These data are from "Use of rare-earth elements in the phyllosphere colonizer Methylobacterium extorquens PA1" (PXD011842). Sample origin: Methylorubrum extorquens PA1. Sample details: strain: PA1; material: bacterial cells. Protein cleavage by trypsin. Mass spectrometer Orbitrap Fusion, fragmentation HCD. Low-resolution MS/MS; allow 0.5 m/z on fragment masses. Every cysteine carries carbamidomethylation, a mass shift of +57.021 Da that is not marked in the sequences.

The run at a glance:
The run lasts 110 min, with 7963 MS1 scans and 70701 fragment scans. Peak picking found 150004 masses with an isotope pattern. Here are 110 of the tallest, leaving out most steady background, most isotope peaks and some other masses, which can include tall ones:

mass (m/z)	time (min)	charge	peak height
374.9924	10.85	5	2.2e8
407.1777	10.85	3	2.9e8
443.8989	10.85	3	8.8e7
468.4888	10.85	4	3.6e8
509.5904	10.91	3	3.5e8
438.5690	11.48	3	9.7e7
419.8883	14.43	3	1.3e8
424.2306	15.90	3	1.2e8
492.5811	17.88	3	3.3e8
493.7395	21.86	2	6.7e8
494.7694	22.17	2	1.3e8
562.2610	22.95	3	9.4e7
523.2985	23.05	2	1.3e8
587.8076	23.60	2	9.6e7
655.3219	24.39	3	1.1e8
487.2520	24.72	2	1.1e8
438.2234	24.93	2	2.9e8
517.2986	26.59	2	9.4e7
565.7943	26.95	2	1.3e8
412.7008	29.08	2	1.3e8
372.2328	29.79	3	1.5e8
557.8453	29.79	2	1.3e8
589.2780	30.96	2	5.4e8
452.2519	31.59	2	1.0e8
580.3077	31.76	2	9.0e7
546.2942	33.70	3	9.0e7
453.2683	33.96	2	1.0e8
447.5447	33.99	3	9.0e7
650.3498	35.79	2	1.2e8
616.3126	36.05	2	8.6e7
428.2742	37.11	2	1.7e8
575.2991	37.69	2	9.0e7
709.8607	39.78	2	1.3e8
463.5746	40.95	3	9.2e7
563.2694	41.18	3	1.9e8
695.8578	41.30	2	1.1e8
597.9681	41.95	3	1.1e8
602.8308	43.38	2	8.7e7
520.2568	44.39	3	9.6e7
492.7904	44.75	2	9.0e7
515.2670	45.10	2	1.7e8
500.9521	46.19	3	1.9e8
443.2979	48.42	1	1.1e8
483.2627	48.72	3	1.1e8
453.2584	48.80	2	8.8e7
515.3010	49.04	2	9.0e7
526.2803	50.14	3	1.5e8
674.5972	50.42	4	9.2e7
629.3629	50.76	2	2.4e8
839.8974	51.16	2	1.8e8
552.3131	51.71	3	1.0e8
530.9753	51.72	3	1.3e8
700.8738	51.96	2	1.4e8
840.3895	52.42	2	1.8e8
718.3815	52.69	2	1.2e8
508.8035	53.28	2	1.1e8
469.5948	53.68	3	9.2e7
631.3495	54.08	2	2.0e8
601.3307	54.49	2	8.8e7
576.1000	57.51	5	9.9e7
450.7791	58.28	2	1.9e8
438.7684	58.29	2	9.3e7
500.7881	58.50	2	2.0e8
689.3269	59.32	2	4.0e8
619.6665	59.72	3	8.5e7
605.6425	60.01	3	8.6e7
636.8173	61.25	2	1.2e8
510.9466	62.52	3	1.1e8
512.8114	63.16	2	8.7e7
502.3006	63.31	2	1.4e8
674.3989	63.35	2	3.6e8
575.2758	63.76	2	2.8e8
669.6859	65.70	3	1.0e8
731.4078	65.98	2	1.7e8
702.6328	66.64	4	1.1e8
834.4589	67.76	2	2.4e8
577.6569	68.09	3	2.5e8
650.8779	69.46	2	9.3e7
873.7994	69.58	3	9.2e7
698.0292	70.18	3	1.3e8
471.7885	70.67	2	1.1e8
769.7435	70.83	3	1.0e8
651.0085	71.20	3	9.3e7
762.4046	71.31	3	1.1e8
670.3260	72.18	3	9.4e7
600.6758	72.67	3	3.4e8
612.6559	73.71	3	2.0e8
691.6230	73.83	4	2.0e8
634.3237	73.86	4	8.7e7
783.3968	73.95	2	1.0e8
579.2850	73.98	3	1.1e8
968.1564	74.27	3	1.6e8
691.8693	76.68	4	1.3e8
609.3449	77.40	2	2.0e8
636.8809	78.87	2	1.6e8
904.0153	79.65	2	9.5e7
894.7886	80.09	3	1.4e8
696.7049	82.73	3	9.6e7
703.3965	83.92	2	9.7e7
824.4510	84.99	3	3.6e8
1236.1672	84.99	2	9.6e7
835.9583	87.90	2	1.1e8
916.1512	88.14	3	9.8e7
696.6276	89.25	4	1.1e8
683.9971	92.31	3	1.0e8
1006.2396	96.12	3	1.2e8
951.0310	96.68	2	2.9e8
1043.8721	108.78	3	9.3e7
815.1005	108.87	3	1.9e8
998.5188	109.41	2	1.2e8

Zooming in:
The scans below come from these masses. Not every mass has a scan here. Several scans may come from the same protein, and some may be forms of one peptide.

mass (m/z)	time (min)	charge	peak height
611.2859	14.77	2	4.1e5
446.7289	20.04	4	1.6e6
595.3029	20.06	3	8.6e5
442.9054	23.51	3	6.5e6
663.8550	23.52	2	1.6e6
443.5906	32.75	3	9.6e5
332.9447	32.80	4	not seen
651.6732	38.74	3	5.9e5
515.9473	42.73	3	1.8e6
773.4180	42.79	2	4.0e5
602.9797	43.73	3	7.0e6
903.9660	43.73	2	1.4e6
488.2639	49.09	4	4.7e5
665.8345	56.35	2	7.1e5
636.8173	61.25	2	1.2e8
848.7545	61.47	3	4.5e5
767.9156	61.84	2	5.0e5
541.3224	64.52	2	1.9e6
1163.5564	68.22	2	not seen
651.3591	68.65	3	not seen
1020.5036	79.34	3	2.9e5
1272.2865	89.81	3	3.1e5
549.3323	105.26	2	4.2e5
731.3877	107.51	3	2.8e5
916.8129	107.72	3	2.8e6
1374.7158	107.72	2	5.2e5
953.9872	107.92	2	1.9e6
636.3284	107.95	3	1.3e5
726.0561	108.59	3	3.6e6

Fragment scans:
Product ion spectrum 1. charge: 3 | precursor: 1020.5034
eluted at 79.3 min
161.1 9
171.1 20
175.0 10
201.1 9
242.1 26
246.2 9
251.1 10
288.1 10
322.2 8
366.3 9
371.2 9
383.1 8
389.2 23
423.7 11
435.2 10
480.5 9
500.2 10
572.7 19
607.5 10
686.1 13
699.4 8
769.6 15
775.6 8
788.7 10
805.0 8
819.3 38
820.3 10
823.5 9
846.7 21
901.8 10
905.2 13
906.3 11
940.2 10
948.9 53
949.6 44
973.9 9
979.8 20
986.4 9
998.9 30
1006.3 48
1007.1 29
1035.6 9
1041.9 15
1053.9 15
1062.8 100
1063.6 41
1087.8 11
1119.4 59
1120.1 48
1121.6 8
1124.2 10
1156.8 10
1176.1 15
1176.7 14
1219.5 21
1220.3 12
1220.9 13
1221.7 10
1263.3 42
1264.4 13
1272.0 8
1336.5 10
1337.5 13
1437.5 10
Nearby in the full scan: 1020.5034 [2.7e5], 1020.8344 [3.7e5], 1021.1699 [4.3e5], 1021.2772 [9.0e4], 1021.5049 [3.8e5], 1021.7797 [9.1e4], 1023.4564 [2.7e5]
Top hit: TSAEFSSLLLDSGDVGNYNSGAVETTLRR (prob. 0.90)
Source protein: Flagellar hook protein FlgE (BK022_25045, A0A1S1P043, Methylorubrum extorquens)
Peak labels: 175.0 -> y1, 775.6 -> y6, 769.6 -> y14++, 819.3 -> y15++, 905.2 -> y17++, 948.9 -> y18++, 1006.3 -> y19++, 1062.8 -> y20++, 1119.4 -> y21++, 1176.1 -> y22++, 1219.5 -> y23++, 1336.5 -> y25++, 389.2 -> b4, 823.5 -> b8, 986.4 -> b19++, 171.1 -> b2-H2O, 242.1 -> b3-H2O, 371.2 -> b4-H2O, 161.1 -> a2

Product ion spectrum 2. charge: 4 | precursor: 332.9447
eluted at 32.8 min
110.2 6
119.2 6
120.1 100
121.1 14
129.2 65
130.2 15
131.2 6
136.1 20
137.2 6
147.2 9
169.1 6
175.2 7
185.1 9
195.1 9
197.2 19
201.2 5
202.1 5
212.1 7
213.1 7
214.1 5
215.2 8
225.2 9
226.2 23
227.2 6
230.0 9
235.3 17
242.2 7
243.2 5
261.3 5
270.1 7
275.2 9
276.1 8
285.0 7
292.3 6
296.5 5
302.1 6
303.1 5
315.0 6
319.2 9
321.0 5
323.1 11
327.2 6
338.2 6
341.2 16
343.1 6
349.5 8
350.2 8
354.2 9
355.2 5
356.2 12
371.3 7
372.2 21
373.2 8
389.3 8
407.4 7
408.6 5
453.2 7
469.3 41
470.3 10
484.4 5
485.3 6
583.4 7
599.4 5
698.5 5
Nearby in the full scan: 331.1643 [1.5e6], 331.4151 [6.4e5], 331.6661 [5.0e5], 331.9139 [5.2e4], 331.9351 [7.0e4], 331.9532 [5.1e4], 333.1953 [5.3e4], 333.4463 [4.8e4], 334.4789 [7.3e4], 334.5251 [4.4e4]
Top hit: FKLELDNPPKK (prob. 0.99)
Source protein: Transcription termination factor Rho (rho, A0A2N9AUW6, Methylorubrum extorquens)
Peak labels: 147.2 -> y1, 275.2 -> y2, 372.2 -> y3, 469.3 -> y4, 235.3 -> y4++, 292.3 -> y5++, 698.5 -> y6, 350.2 -> y6++, 389.3 -> b3, 129.2 -> y1-H2O, 354.2 -> y3-H2O, 371.3 -> b3-H2O, 195.1 -> b3++ or y5+++, 120.1 -> immonium F, 373.2 -> y3 iso1, 470.3 -> y4 iso1

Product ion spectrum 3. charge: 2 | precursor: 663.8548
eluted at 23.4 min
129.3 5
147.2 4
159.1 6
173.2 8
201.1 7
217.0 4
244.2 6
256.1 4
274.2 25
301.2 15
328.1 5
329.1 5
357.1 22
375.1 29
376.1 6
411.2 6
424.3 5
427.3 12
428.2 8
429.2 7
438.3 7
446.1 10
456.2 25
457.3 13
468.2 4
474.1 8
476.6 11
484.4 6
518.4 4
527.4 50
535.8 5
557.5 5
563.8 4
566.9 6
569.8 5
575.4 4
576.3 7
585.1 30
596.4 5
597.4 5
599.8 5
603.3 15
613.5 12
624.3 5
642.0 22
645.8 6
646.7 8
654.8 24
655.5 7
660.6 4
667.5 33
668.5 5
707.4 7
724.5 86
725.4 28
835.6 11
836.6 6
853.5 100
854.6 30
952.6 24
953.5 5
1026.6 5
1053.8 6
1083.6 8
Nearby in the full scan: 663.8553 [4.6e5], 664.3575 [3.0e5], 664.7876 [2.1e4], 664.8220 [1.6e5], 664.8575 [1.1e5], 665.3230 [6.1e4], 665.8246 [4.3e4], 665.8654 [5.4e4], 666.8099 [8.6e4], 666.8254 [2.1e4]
Top hit: TGDTVEGPIRGPK (prob. 0.99)
Source protein: Transcription termination factor Rho (rho, A0A2N9AUW6, Methylorubrum extorquens)
Peak labels: 147.2 -> y1, 244.2 -> y2, 301.2 -> y3, 457.3 -> y4, 667.5 -> y6, 724.5 -> y7, 853.5 -> y8, 427.3 -> y8++, 952.6 -> y9, 1053.8 -> y10, 527.4 -> y10++, 613.5 -> y12++, 159.1 -> b2, 274.2 -> b3, 375.1 -> b4, 603.3 -> b6, 1026.6 -> b10, 1083.6 -> b11, 707.4 -> y7-NH3, 835.6 -> y8-H2O, 256.1 -> b3-H2O, 357.1 -> b4-H2O, 456.2 -> b5-H2O, 585.1 -> y11++ or b6-H2O, 654.8 -> precursor-H2O++, 376.1 -> b4 iso1, 668.5 -> y6 iso1, 725.4 -> y7 iso1, 854.6 -> y8 iso1, 953.5 -> y9 iso1

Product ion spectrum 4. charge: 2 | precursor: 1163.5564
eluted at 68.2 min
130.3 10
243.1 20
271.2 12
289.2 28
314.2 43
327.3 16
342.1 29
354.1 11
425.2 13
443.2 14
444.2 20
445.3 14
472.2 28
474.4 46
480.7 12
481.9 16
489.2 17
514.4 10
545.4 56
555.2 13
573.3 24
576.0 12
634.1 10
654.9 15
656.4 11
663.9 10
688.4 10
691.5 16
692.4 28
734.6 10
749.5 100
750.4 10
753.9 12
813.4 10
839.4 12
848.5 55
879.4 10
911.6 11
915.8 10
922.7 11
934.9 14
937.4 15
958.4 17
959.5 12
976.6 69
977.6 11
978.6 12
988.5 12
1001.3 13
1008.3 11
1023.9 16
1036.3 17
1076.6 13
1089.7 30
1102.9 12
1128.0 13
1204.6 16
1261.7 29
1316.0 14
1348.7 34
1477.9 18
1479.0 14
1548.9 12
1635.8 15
Top hit: AGNVFTTSAESGDIQVGFAGQGGR (prob. 0.99)
Source protein: Flagellar hook protein FlgE (BK022_25045, A0A1S1P043, Methylorubrum extorquens)
Peak labels: 289.2 -> y3, 474.4 -> y5, 545.4 -> y6, 692.4 -> y7, 749.5 -> y8, 848.5 -> y9, 976.6 -> y10, 1089.7 -> y11, 1204.6 -> y12, 1261.7 -> y13, 1348.7 -> y14, 1477.9 -> y15, 1548.9 -> y16, 1635.8 -> y17, 243.1 -> b3, 342.1 -> b4, 691.5 -> b7, 978.6 -> b10, 271.2 -> y3-H2O, 472.2 -> b5-NH3, 573.3 -> b6-NH3, 314.2 -> a4, 977.6 -> y10 iso1, 1479.0 -> y15 iso1

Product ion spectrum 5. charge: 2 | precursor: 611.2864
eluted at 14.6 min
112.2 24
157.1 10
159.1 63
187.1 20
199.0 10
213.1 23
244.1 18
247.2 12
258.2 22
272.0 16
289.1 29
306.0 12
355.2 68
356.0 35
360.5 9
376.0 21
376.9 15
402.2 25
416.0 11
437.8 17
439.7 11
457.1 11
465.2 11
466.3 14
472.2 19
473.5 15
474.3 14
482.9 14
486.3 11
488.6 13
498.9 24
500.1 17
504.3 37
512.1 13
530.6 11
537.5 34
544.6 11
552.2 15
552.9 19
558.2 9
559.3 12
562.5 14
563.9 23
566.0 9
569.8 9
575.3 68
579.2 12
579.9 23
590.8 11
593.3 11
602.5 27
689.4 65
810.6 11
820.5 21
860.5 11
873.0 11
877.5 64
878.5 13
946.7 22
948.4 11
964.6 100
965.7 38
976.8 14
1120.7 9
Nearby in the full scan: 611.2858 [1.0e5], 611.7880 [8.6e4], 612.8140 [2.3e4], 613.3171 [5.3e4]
Top hit: TGVSGMNAQSNR (prob. 0.99)
Source protein: Flagellar hook protein FlgE (BK022_25045, A0A1S1P043, Methylorubrum extorquens)
Peak labels: 504.3 -> y4, 575.3 -> y5, 689.4 -> y6, 820.5 -> y7, 877.5 -> y8, 964.6 -> y9, 482.9 -> y9++, 159.1 -> b2, 258.2 -> b3, 402.2 -> b5, 157.1 -> y1-H2O, 486.3 -> y4-H2O, 602.5 -> precursor-H2O++, 878.5 -> y8 iso1, 965.7 -> y9 iso1

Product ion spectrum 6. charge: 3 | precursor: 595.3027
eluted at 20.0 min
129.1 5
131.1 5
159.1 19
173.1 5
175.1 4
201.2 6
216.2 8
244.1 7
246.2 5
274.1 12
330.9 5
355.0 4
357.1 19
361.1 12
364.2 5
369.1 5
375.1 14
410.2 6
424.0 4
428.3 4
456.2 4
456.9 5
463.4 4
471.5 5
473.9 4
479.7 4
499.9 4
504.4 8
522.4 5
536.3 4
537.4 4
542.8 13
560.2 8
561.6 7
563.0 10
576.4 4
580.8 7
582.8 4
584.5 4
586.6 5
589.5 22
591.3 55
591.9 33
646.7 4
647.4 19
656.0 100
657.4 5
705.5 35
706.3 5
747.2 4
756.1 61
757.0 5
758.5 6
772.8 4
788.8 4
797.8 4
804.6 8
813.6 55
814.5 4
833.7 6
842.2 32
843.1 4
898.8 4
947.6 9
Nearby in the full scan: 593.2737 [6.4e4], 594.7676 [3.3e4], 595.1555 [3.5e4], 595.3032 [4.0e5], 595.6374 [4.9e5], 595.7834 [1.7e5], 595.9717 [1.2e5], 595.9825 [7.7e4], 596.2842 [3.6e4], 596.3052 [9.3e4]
Compared with scan 3, this peptide measures about 457.19 Da heavier. Recurring here: that scan's b2, b3 and b4. Shifted by that mass, divided by the ion's charge: that scan's y3 to 758.5 (y7 here), y8++ to 656.0 (y12++ here), y10++ to 756.1 (y14++ here), y12++ to 842.2 (y16++ here).
Top hit: TGDTVEGPIRGPKDGER (prob. 0.99)
Source protein: Transcription termination factor Rho (rho, A0A2N9AUW6, Methylorubrum extorquens)
Peak labels: 175.1 -> y1, 361.1 -> y3, 758.5 -> y7, 563.0 -> y10++, 656.0 -> y12++, 705.5 -> y13++, 756.1 -> y14++, 813.6 -> y15++, 842.2 -> y16++, 159.1 -> b2, 274.1 -> b3, 375.1 -> b4, 357.1 -> b4-H2O, 456.2 -> b5-H2O, 131.1 -> a2, 246.2 -> a3, 591.3 -> y11++ or b12++, 589.5 -> precursor-H2O+++

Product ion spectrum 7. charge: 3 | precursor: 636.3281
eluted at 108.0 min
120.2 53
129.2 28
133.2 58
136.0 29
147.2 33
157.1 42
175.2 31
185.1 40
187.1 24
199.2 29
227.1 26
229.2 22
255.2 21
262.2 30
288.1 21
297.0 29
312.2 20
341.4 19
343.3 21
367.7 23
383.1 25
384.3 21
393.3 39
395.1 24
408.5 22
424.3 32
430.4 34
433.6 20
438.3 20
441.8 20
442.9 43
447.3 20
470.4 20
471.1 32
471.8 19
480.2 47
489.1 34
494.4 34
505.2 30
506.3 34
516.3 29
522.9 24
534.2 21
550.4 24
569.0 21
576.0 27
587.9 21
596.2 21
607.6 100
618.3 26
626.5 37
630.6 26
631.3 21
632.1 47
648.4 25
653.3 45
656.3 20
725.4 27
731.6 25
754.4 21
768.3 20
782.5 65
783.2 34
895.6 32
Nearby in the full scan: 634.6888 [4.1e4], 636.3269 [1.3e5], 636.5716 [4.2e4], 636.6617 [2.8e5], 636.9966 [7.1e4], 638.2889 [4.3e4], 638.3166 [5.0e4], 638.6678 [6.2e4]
Top hit: ILNPMGVTDAIEFLMDK (prob. 0.99)
Source protein: Transcription termination factor Rho (rho, A0A2N9AUW6, Methylorubrum extorquens)
Peak labels: 147.2 -> y1, 262.2 -> y2, 393.3 -> y3, 506.3 -> y4, 653.3 -> y5, 782.5 -> y6, 895.6 -> y7, 227.1 -> b2, 341.4 -> b3, 438.3 -> b4, 626.5 -> b6, 725.4 -> b7, 129.2 -> y1-H2O, 199.2 -> a2, 630.6 -> precursor-H2O+++, 120.2 -> immonium F

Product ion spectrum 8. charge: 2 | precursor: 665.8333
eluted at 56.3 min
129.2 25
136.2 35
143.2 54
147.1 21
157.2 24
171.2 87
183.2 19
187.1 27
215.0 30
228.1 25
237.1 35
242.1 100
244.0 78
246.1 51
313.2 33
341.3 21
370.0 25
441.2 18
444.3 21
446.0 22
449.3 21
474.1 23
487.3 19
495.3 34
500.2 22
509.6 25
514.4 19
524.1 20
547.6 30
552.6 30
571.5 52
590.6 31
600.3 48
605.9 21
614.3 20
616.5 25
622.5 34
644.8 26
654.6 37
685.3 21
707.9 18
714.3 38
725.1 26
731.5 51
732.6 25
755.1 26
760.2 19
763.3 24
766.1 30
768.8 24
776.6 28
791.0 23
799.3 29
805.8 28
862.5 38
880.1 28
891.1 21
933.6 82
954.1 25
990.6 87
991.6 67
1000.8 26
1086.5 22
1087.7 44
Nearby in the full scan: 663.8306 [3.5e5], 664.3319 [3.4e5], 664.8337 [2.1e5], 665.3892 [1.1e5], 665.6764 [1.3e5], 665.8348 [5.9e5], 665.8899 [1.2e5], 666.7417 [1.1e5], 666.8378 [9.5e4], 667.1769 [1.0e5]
Top hit: GLAVGAMCPIDAR (prob. 0.99)
Source protein: 2-hydroxyacid dehydrogenase (KEC54_25150, A0AAX3WDZ7, Methylorubrum extorquens)
Peak labels: 246.1 -> y2, 474.1 -> y4, 571.5 -> y5, 731.5 -> y6, 862.5 -> y7, 933.6 -> y8, 990.6 -> y9, 171.2 -> b2, 242.1 -> b3, 341.3 -> b4, 600.3 -> b7, 157.2 -> y1-H2O, 143.2 -> a2, 732.6 -> y6 iso1, 991.6 -> y9 iso1

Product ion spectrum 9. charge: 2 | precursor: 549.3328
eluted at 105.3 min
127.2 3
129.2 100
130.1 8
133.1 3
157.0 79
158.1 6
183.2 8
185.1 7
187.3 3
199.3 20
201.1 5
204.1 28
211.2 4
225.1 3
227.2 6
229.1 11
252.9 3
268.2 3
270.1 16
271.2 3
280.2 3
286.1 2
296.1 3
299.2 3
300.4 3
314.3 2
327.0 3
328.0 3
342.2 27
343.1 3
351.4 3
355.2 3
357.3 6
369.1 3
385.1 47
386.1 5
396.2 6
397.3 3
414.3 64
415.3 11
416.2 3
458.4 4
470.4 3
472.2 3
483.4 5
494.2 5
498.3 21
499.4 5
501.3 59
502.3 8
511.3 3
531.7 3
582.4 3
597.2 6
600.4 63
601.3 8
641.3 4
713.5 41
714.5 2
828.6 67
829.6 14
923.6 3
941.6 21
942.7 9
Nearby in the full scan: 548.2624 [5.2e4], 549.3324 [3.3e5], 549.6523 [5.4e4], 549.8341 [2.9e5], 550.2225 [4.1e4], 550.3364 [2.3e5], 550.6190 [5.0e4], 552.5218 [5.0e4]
Top hit: [+43.0058]-IIDIVSPIGK (prob. 0.90)
Source protein: Transcription termination factor Rho (rho, A0A2N9AUW6, Methylorubrum extorquens)
Peak labels: 204.1 -> y2, 414.3 -> y4, 501.3 -> y5, 600.4 -> y6, 713.5 -> y7, 828.6 -> y8, 941.6 -> y9, 157.0 -> b1, 270.1 -> b2, 385.1 -> b3, 498.3 -> b4, 299.2 -> y3-H2O, 396.2 -> y4-H2O, 483.4 -> y5-H2O, 582.4 -> y6-H2O, 129.2 -> a1, 470.4 -> a4, 386.1 -> b3 iso1, 415.3 -> y4 iso1, 499.4 -> b4 iso1, 502.3 -> y5 iso1, 601.3 -> y6 iso1, 714.5 -> y7 iso1, 829.6 -> y8 iso1, 942.7 -> y9 iso1

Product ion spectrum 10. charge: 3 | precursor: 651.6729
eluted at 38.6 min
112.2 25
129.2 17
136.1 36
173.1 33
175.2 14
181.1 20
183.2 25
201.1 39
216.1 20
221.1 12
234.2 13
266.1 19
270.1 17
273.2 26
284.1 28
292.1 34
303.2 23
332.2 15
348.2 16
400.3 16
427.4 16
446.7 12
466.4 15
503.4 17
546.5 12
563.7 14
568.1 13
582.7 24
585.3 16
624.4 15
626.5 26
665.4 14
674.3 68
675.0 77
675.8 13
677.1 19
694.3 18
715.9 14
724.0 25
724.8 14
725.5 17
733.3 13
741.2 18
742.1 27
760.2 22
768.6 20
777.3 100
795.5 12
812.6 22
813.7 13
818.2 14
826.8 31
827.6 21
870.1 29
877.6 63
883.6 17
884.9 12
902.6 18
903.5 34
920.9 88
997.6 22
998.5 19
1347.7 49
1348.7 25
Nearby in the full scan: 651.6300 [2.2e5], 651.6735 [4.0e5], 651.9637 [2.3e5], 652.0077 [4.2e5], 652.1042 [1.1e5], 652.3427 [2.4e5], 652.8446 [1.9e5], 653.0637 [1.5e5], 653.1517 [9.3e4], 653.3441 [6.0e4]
Top hit: ISTVAENIQNASTTGYKR (prob. 0.99)
Source protein: Flagellar hook protein FlgE (BK022_25045, A0A1S1P043, Methylorubrum extorquens)
Peak labels: 175.2 -> y1, 303.2 -> y2, 466.4 -> y3, 624.4 -> y5, 725.5 -> y6, 812.6 -> y7, 883.6 -> y8, 997.6 -> y9, 563.7 -> y10++, 677.1 -> y12++, 741.2 -> y13++, 777.3 -> y14++, 826.8 -> y15++, 585.3 -> y16+++, 920.9 -> y17++, 201.1 -> b2, 665.4 -> b13++, 715.9 -> b14++, 183.2 -> b2-H2O, 284.1 -> b3-H2O, 173.1 -> a2, 136.1 -> immonium Y, 813.7 -> y7 iso1

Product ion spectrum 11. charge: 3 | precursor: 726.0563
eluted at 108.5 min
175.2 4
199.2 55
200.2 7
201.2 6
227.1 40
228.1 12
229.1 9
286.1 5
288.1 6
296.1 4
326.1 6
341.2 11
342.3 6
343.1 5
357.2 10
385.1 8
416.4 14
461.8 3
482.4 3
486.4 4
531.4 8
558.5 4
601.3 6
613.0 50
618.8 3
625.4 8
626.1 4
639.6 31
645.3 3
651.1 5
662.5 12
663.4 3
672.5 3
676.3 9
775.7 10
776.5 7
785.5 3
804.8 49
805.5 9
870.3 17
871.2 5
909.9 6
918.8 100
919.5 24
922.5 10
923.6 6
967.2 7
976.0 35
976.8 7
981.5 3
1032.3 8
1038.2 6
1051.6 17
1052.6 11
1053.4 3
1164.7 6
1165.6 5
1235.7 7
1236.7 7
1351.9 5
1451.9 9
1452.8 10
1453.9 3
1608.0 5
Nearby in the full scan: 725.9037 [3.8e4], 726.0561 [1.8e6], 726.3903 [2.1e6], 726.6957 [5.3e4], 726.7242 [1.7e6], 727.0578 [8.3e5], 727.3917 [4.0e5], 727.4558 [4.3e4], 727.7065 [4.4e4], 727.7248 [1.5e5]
Compared with scan 7, this peptide measures about 269.18 Da heavier. Shared peaks include that scan's b2 and b3. Shifted by that mass: scan 7's y1 to 416.4 (y3 here), y2 to 531.4 (y4 here), y3 to 662.5 (y5 here), y5 to 922.5 (y7 here), y6 to 1051.6 (y8 here).
Top hit: ILNPMGVTDAIEFLMDKLR (prob. 0.99)
Source protein: Transcription termination factor Rho (rho, A0A2N9AUW6, Methylorubrum extorquens)
Peak labels: 175.2 -> y1, 416.4 -> y3, 531.4 -> y4, 662.5 -> y5, 922.5 -> y7, 1051.6 -> y8, 1164.7 -> y9, 1235.7 -> y10, 676.3 -> y11++, 1451.9 -> y12, 1608.0 -> y14, 804.8 -> y14++, 870.3 -> y15++, 918.8 -> y16++, 613.0 -> y16+++, 976.0 -> y17++, 1032.3 -> y18++, 227.1 -> b2, 341.2 -> b3, 199.2 -> a2, 775.7 -> y6 or y13++, 663.4 -> y5 iso1, 1052.6 -> y8 iso1, 1165.6 -> y9 iso1, 1452.8 -> y12 iso1

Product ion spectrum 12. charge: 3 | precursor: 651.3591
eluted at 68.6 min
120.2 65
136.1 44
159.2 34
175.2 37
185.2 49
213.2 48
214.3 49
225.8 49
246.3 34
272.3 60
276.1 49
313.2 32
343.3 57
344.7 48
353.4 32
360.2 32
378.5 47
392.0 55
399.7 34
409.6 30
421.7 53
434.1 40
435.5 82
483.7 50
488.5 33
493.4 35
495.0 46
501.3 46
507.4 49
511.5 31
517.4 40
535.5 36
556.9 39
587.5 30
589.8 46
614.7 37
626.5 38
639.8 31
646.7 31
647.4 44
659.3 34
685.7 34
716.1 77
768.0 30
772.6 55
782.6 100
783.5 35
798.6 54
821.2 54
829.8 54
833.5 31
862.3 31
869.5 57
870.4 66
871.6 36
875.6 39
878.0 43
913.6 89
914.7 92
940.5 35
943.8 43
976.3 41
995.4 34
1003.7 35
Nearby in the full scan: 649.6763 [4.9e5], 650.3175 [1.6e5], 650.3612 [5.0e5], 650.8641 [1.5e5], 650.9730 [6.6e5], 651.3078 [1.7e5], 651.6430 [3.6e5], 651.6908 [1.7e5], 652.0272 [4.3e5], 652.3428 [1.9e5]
Top hit: AAFKVPLADVASPDNLAPR (prob. 0.99)
Source protein: Flagellar hook protein FlgE (BK022_25045, A0A1S1P043, Methylorubrum extorquens)
Peak labels: 175.2 -> y1, 272.3 -> y2, 343.3 -> y3, 782.6 -> y7, 869.5 -> y8, 940.5 -> y9, 768.0 -> y15++, 517.4 -> b5, 798.6 -> b8, 913.6 -> b9, 120.2 -> immonium F, 783.5 -> y7 iso1

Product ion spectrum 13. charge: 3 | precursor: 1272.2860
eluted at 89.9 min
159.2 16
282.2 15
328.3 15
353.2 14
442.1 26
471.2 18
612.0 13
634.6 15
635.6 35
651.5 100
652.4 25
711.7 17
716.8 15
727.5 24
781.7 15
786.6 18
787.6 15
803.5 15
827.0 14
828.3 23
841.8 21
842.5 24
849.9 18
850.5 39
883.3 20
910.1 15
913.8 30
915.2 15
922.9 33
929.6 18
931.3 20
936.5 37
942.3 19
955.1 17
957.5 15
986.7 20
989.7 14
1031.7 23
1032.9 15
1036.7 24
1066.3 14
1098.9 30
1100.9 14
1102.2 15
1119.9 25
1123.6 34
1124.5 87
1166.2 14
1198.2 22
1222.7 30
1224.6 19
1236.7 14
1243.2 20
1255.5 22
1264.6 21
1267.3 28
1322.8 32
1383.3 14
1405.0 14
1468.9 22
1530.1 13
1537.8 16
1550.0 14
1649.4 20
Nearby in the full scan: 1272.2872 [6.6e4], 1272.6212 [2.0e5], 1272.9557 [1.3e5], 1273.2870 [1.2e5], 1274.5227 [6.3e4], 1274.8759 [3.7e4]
Top hit: SVSEGGPIASTNSDKDLAIQGNGFFVVSDAAGAPFMTR selected as M+1 (prob. 0.75); or something unlisted (prob. 0.25)
Source protein: Flagellar hook protein FlgE (BK022_25045, A0A1S1P043, Methylorubrum extorquens), if the peptide is right
Peak labels: 651.5 -> y5, 850.5 -> y8, 1036.7 -> y10, 1123.6 -> y11, 1222.7 -> y12, 612.0 -> y12++, 1468.9 -> y14, 922.9 -> y18++, 1649.4 -> y32++, 1243.2 -> y37+++, 727.5 -> b8, 159.2 -> a2, 986.7 -> y19++ or b11, 652.4 -> y5 iso1

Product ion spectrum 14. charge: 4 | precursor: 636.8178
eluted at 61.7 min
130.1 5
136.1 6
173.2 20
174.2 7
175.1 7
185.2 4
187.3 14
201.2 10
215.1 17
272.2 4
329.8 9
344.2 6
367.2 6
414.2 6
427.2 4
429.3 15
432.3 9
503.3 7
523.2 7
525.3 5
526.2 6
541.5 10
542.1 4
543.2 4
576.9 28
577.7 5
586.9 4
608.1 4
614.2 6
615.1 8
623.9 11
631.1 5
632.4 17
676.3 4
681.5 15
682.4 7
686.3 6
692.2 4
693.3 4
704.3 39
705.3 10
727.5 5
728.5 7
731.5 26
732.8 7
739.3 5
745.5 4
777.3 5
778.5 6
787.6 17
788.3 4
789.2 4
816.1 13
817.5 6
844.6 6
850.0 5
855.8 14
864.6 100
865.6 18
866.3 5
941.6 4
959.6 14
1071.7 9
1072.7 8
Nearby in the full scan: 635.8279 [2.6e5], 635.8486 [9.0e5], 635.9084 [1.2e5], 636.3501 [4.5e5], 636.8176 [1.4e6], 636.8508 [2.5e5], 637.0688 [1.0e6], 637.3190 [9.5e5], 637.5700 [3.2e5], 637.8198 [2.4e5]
Top hit: SHDSNYLPGPDDIYISPTQIRR (prob. 0.98)
Source protein: Transcription termination factor Rho (rho, A0A2N9AUW6, Methylorubrum extorquens)
Peak labels: 429.3 -> y7++, 623.9 -> y10++, 681.5 -> y11++, 787.6 -> y13++, 816.1 -> y14++, 864.6 -> y15++, 576.9 -> y15+++, 427.2 -> b4, 704.3 -> b6, 817.5 -> b7, 844.6 -> b15++, 523.2 -> b5-H2O, 686.3 -> b6-H2O, 632.4 -> precursor-H2O++++, 136.1 -> immonium Y, 705.3 -> b6 iso1

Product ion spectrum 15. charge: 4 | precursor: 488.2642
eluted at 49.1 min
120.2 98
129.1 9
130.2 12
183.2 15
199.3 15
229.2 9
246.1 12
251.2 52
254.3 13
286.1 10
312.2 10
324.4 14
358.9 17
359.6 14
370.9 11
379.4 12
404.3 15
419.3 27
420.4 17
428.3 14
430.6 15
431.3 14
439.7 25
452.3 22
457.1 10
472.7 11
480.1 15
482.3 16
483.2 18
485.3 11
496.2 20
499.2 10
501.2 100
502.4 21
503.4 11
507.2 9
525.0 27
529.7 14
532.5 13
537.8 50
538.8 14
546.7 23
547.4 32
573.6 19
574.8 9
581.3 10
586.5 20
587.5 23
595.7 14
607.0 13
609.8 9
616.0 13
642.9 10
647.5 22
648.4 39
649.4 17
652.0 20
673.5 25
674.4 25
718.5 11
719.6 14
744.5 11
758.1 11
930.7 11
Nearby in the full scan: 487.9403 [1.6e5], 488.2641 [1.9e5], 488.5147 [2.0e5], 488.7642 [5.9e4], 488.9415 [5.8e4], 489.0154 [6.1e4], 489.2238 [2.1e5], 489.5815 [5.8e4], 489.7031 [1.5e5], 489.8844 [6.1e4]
Top hit: HKVHFDNLTPLFPTQR (prob. 0.99)
Source protein: Transcription termination factor Rho (rho, A0A2N9AUW6, Methylorubrum extorquens)
Peak labels: 404.3 -> y3, 501.2 -> y4, 251.2 -> y4++, 648.4 -> y5, 183.2 -> b3++, 439.7 -> b7++, 485.3 -> b4-NH3, 537.8 -> b9-H2O++, 120.2 -> immonium F

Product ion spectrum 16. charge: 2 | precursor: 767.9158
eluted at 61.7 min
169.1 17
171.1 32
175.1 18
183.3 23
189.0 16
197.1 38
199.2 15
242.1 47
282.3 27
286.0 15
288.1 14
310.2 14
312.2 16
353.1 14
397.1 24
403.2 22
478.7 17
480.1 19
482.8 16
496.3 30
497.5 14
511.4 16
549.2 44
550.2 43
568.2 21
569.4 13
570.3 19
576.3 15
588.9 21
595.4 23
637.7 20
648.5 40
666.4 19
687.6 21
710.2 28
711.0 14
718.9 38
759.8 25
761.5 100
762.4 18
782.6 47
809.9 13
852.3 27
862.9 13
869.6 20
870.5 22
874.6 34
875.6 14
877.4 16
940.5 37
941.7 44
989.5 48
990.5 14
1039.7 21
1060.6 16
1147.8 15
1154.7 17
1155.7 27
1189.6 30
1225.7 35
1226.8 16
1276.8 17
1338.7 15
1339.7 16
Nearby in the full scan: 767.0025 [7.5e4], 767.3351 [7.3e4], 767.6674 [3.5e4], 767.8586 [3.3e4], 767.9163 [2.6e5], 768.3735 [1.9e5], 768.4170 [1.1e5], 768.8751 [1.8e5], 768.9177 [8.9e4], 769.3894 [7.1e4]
Relative to scan 12, this peptide measures about 417.24 Da lighter. Recurring here: that scan's y1, y7, y8 and y9. Shifted by that mass: that scan's b9 to 496.3 (b5 here).
Top hit: VPLADVASPDNLAPR (prob. 0.99)
Source protein: Flagellar hook protein FlgE (BK022_25045, A0A1S1P043, Methylorubrum extorquens)
Peak labels: 175.1 -> y1, 570.3 -> y5, 782.6 -> y7, 869.6 -> y8, 940.5 -> y9, 1154.7 -> y11, 1225.7 -> y12, 1338.7 -> y13, 718.9 -> y14++, 197.1 -> b2, 310.2 -> b3, 496.3 -> b5, 595.4 -> b6, 666.4 -> b7, 169.1 -> a2, 282.3 -> a3, 1226.8 -> y12 iso1, 1339.7 -> y13 iso1

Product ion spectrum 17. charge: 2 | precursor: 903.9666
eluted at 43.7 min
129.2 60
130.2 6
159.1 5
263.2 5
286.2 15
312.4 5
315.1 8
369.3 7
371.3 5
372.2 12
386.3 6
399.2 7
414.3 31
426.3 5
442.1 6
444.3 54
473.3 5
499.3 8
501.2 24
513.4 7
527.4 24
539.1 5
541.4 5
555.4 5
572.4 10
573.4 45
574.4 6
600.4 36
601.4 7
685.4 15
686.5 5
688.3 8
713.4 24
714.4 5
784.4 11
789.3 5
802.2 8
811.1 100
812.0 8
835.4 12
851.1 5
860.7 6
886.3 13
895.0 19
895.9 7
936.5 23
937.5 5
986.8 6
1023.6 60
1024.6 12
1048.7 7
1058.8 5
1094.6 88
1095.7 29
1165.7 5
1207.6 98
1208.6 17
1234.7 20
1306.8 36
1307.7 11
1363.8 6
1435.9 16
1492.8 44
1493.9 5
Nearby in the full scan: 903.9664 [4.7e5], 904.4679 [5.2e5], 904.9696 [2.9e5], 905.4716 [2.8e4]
Top hit: SVKGEVIASTFDEPATR (prob. 0.99)
Source protein: Transcription termination factor Rho (rho, A0A2N9AUW6, Methylorubrum extorquens)
Peak labels: 444.3 -> y4, 573.4 -> y5, 688.3 -> y6, 835.4 -> y7, 936.5 -> y8, 1023.6 -> y9, 1094.6 -> y10, 1207.6 -> y11, 1306.8 -> y12, 1435.9 -> y13, 1492.8 -> y14, 811.1 -> y15++, 860.7 -> y16++, 315.1 -> b3, 372.2 -> b4, 501.2 -> b5, 600.4 -> b6, 713.4 -> b7, 784.4 -> b8, 1234.7 -> b12, 1363.8 -> b13, 426.3 -> y4-H2O, 555.4 -> y5-H2O, 159.1 -> a2, 473.3 -> a5, 572.4 -> a6, 685.4 -> a7, 895.0 -> precursor-H2O++, 574.4 -> y5 iso1, 601.4 -> b6 iso1, 714.4 -> b7 iso1, 937.5 -> y8 iso1, 1024.6 -> y9 iso1, 1095.7 -> y10 iso1, 1208.6 -> y11 iso1, 1307.7 -> y12 iso1, 1493.9 -> y14 iso1

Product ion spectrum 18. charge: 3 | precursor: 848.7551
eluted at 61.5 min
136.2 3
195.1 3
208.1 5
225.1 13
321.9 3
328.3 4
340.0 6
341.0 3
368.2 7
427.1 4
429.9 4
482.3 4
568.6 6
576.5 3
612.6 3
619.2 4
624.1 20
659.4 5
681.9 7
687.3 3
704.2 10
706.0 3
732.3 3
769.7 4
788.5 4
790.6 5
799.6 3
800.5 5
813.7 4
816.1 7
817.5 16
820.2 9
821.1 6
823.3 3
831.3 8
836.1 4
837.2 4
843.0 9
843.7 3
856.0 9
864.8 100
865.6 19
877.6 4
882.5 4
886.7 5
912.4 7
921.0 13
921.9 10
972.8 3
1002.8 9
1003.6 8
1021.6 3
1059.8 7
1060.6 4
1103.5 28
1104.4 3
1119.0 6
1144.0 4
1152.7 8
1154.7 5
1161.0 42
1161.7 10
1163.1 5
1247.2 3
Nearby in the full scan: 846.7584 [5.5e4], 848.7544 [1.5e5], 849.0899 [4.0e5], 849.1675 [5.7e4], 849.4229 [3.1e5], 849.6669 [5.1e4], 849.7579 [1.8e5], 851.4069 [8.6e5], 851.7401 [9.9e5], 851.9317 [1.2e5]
Same neutral mass as scan 14, at another charge and at about the same time. The peaks in common include scan 14's b4, b6, b7, y10++, y14++ and y15++.
Top hit: SHDSNYLPGPDDIYISPTQIRR (prob. 0.90)
Source protein: Transcription termination factor Rho (rho, A0A2N9AUW6, Methylorubrum extorquens)
Peak labels: 624.1 -> y10++, 816.1 -> y14++, 864.8 -> y15++, 921.0 -> y16++, 1002.8 -> y17++, 1059.8 -> y18++, 1103.5 -> y19++, 1161.0 -> y20++, 820.2 -> y21+++, 225.1 -> b2, 340.0 -> b3, 427.1 -> b4, 704.2 -> b6, 817.5 -> b7, 687.3 -> b6-NH3, 843.0 -> precursor-H2O+++, 136.2 -> immonium Y

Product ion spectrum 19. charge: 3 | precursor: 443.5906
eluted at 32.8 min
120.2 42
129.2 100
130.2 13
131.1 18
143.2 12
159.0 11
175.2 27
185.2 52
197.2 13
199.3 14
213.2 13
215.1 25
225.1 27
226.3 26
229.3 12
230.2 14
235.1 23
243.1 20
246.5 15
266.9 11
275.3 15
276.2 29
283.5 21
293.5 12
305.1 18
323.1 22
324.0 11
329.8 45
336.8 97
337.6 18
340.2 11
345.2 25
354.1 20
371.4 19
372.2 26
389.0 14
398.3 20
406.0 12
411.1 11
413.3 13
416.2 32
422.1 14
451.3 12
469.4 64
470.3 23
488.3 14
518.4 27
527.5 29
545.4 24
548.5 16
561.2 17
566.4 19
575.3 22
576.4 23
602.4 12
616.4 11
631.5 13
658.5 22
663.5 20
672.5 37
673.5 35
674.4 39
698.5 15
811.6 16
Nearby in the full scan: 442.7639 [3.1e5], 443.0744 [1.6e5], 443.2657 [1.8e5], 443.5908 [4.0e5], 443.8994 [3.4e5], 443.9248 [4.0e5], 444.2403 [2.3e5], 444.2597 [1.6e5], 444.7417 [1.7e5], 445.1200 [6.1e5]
The same neutral mass as scan 2, in a different charge state and at about the same time. The peaks in common include scan 2's y2, y3, y4 and y6.
Top hit: FKLELDNPPKK (prob. 0.99)
Source protein: Transcription termination factor Rho (rho, A0A2N9AUW6, Methylorubrum extorquens)
Peak labels: 275.3 -> y2, 372.2 -> y3, 469.4 -> y4, 698.5 -> y6, 811.6 -> y7, 527.5 -> y9++, 276.2 -> b2, 518.4 -> b4, 631.5 -> b5, 129.2 -> y1-H2O, 120.2 -> immonium F, 470.3 -> y4 iso1

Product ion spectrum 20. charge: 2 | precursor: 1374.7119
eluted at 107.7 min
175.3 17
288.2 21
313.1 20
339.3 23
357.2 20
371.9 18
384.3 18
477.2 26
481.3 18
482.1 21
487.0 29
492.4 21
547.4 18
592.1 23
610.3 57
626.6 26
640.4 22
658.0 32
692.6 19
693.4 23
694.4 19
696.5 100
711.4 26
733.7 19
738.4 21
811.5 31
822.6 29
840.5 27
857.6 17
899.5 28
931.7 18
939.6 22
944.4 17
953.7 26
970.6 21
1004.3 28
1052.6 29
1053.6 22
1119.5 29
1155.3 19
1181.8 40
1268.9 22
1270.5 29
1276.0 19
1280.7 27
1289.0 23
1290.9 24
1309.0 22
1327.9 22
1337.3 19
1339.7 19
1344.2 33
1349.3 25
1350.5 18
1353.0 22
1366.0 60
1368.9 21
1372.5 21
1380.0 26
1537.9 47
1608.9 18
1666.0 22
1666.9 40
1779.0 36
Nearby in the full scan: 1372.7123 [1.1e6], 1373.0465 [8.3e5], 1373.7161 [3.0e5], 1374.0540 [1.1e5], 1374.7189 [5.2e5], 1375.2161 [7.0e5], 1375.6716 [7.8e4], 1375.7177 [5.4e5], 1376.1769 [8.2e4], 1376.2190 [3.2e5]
Top hit: QLAANETEIIGAGTVEVLQDGFGFLR (prob. 0.99)
Source protein: Transcription termination factor Rho (rho, A0A2N9AUW6, Methylorubrum extorquens)
Peak labels: 175.3 -> y1, 288.2 -> y2, 492.4 -> y4, 696.5 -> y6, 811.5 -> y7, 939.6 -> y8, 1052.6 -> y9, 1280.7 -> y11, 1537.9 -> y14, 1608.9 -> y15, 1666.0 -> y16, 1779.0 -> y17, 384.3 -> b4, 857.6 -> b8, 970.6 -> b9, 481.3 -> b5-NH3, 610.3 -> b6-NH3, 711.4 -> b7-NH3, 840.5 -> b8-NH3, 953.7 -> b9-NH3, 1366.0 -> precursor-H2O++, 1053.6 -> y9 iso1

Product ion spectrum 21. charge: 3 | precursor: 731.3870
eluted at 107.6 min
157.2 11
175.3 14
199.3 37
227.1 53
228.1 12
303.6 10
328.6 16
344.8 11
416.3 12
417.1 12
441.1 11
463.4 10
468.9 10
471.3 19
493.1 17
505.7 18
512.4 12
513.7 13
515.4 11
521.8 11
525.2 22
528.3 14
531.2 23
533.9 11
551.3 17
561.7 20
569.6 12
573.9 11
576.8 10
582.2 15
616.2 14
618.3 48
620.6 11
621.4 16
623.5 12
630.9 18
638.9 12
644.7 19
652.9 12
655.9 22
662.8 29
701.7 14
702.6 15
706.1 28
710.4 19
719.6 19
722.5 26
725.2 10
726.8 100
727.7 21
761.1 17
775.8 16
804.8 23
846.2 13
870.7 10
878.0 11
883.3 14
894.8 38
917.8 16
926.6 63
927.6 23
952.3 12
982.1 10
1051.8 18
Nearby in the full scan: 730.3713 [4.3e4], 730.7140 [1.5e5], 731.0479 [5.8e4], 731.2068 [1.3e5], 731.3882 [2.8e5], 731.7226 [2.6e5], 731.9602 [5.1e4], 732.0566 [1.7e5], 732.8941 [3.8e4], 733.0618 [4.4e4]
Relative to scan 11, the neutral mass is about 15.99 Da heavier. The peaks in common include scan 11's b2, y1, y3, y8 and y14++. Moved by the same mass, divided by the ion's charge: that scan's y15++ to 878.0, y16++ to 926.6.
Top hit: ILNPM[+15.9949]GVTDAIEFLMDKLR (prob. 0.99)
Source protein: Transcription termination factor Rho (rho, A0A2N9AUW6, Methylorubrum extorquens)
Peak labels: 175.3 -> y1, 416.3 -> y3, 1051.8 -> y8, 726.8 -> y12++, 804.8 -> y14++, 878.0 -> y15++, 926.6 -> y16++, 227.1 -> b2, 157.2 -> y1-H2O, 199.3 -> a2, 618.3 -> y10++ or y16+++

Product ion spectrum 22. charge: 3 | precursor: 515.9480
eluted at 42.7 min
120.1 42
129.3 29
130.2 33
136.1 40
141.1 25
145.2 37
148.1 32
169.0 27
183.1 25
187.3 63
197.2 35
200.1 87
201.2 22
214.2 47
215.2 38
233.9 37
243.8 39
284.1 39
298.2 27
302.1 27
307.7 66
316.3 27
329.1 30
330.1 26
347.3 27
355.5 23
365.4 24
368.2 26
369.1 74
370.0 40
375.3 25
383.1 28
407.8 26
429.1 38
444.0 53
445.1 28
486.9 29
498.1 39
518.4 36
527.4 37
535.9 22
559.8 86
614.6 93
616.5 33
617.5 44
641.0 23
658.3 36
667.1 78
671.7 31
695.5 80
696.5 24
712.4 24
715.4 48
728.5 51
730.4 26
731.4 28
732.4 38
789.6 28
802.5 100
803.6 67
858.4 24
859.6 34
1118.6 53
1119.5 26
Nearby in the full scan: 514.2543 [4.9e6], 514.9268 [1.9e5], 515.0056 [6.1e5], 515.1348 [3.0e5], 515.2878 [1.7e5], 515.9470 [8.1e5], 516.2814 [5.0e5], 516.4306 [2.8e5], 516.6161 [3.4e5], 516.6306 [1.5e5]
Top hit: VNTINFENPEKIK (prob. 0.99)
Source protein: Transcription termination factor Rho (rho, A0A2N9AUW6, Methylorubrum extorquens)
Peak labels: 614.6 -> y5, 728.5 -> y6, 243.8 -> y6+++, 1118.6 -> y9, 559.8 -> y9++, 616.5 -> y10++, 667.1 -> y11++, 214.2 -> b2, 129.3 -> y1-H2O, 298.2 -> b3-NH3, 120.1 -> immonium F, 1119.5 -> y9 iso1

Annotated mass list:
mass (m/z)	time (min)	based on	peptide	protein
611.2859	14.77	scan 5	TGVSGMNAQSNR	Flagellar hook protein FlgE (A0A1S1P043)
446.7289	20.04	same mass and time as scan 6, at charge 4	TGDTVEGPIRGPKDGER	rho
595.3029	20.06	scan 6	TGDTVEGPIRGPKDGER	rho
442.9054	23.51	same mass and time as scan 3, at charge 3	TGDTVEGPIRGPK	rho
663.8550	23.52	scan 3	TGDTVEGPIRGPK	rho
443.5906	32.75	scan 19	FKLELDNPPKK	rho
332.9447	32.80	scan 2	FKLELDNPPKK	rho
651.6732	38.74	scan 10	ISTVAENIQNASTTGYKR	Flagellar hook protein FlgE (A0A1S1P043)
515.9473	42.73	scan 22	VNTINFENPEKIK	rho
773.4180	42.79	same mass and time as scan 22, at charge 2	VNTINFENPEKIK	rho
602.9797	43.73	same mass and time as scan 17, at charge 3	SVKGEVIASTFDEPATR	rho
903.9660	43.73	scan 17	SVKGEVIASTFDEPATR	rho
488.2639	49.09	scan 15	HKVHFDNLTPLFPTQR	rho
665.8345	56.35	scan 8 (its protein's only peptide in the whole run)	GLAVGAMCPIDAR	2-hydroxyacid dehydrogenase (A0AAX3WDZ7) (rests on one peptide)
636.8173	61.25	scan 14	SHDSNYLPGPDDIYISPTQIRR	rho
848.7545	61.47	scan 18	SHDSNYLPGPDDIYISPTQIRR	rho
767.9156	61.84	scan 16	VPLADVASPDNLAPR	Flagellar hook protein FlgE (A0A1S1P043)
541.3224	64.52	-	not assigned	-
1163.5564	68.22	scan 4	AGNVFTTSAESGDIQVGFAGQGGR	Flagellar hook protein FlgE (A0A1S1P043)
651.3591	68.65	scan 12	AAFKVPLADVASPDNLAPR	Flagellar hook protein FlgE (A0A1S1P043)
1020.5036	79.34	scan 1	TSAEFSSLLLDSGDVGNYNSGAVETTLRR	Flagellar hook protein FlgE (A0A1S1P043)
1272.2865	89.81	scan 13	SVSEGGPIASTNSDKDLAIQGNGFFVVSDAAGAPFMTR selected as M+1 (uncertain)	Flagellar hook protein FlgE (A0A1S1P043), if the peptide is right
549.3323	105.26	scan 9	[+43.0058]-IIDIVSPIGK	rho
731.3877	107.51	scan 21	ILNPM[+15.9949]GVTDAIEFLMDKLR	rho
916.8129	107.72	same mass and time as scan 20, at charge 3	QLAANETEIIGAGTVEVLQDGFGFLR	rho
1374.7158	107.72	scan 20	QLAANETEIIGAGTVEVLQDGFGFLR	rho
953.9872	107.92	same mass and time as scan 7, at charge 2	ILNPMGVTDAIEFLMDK	rho
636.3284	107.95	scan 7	ILNPMGVTDAIEFLMDK	rho
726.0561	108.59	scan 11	ILNPMGVTDAIEFLMDKLR	rho

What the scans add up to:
- Scans 1, 4, 5, 10, 12 and 16: 6 peptides of Flagellar hook protein FlgE (BK022_25045, A0A1S1P043, Methylorubrum extorquens). These scans cover residues 9-67 and 310-352 of its 403 residues. Scan 13 may belong here too.
- Scans 2, 3, 6, 7, 9, 11, 14, 15, 17, 18, 19, 20, 21 and 22: 11 peptides of Transcription termination factor Rho (rho, A0A2N9AUW6, Methylorubrum extorquens). These scans cover residues 110-157, 162-178, 185-224, 230-239, 291-307 and 455-473 of its 487 residues.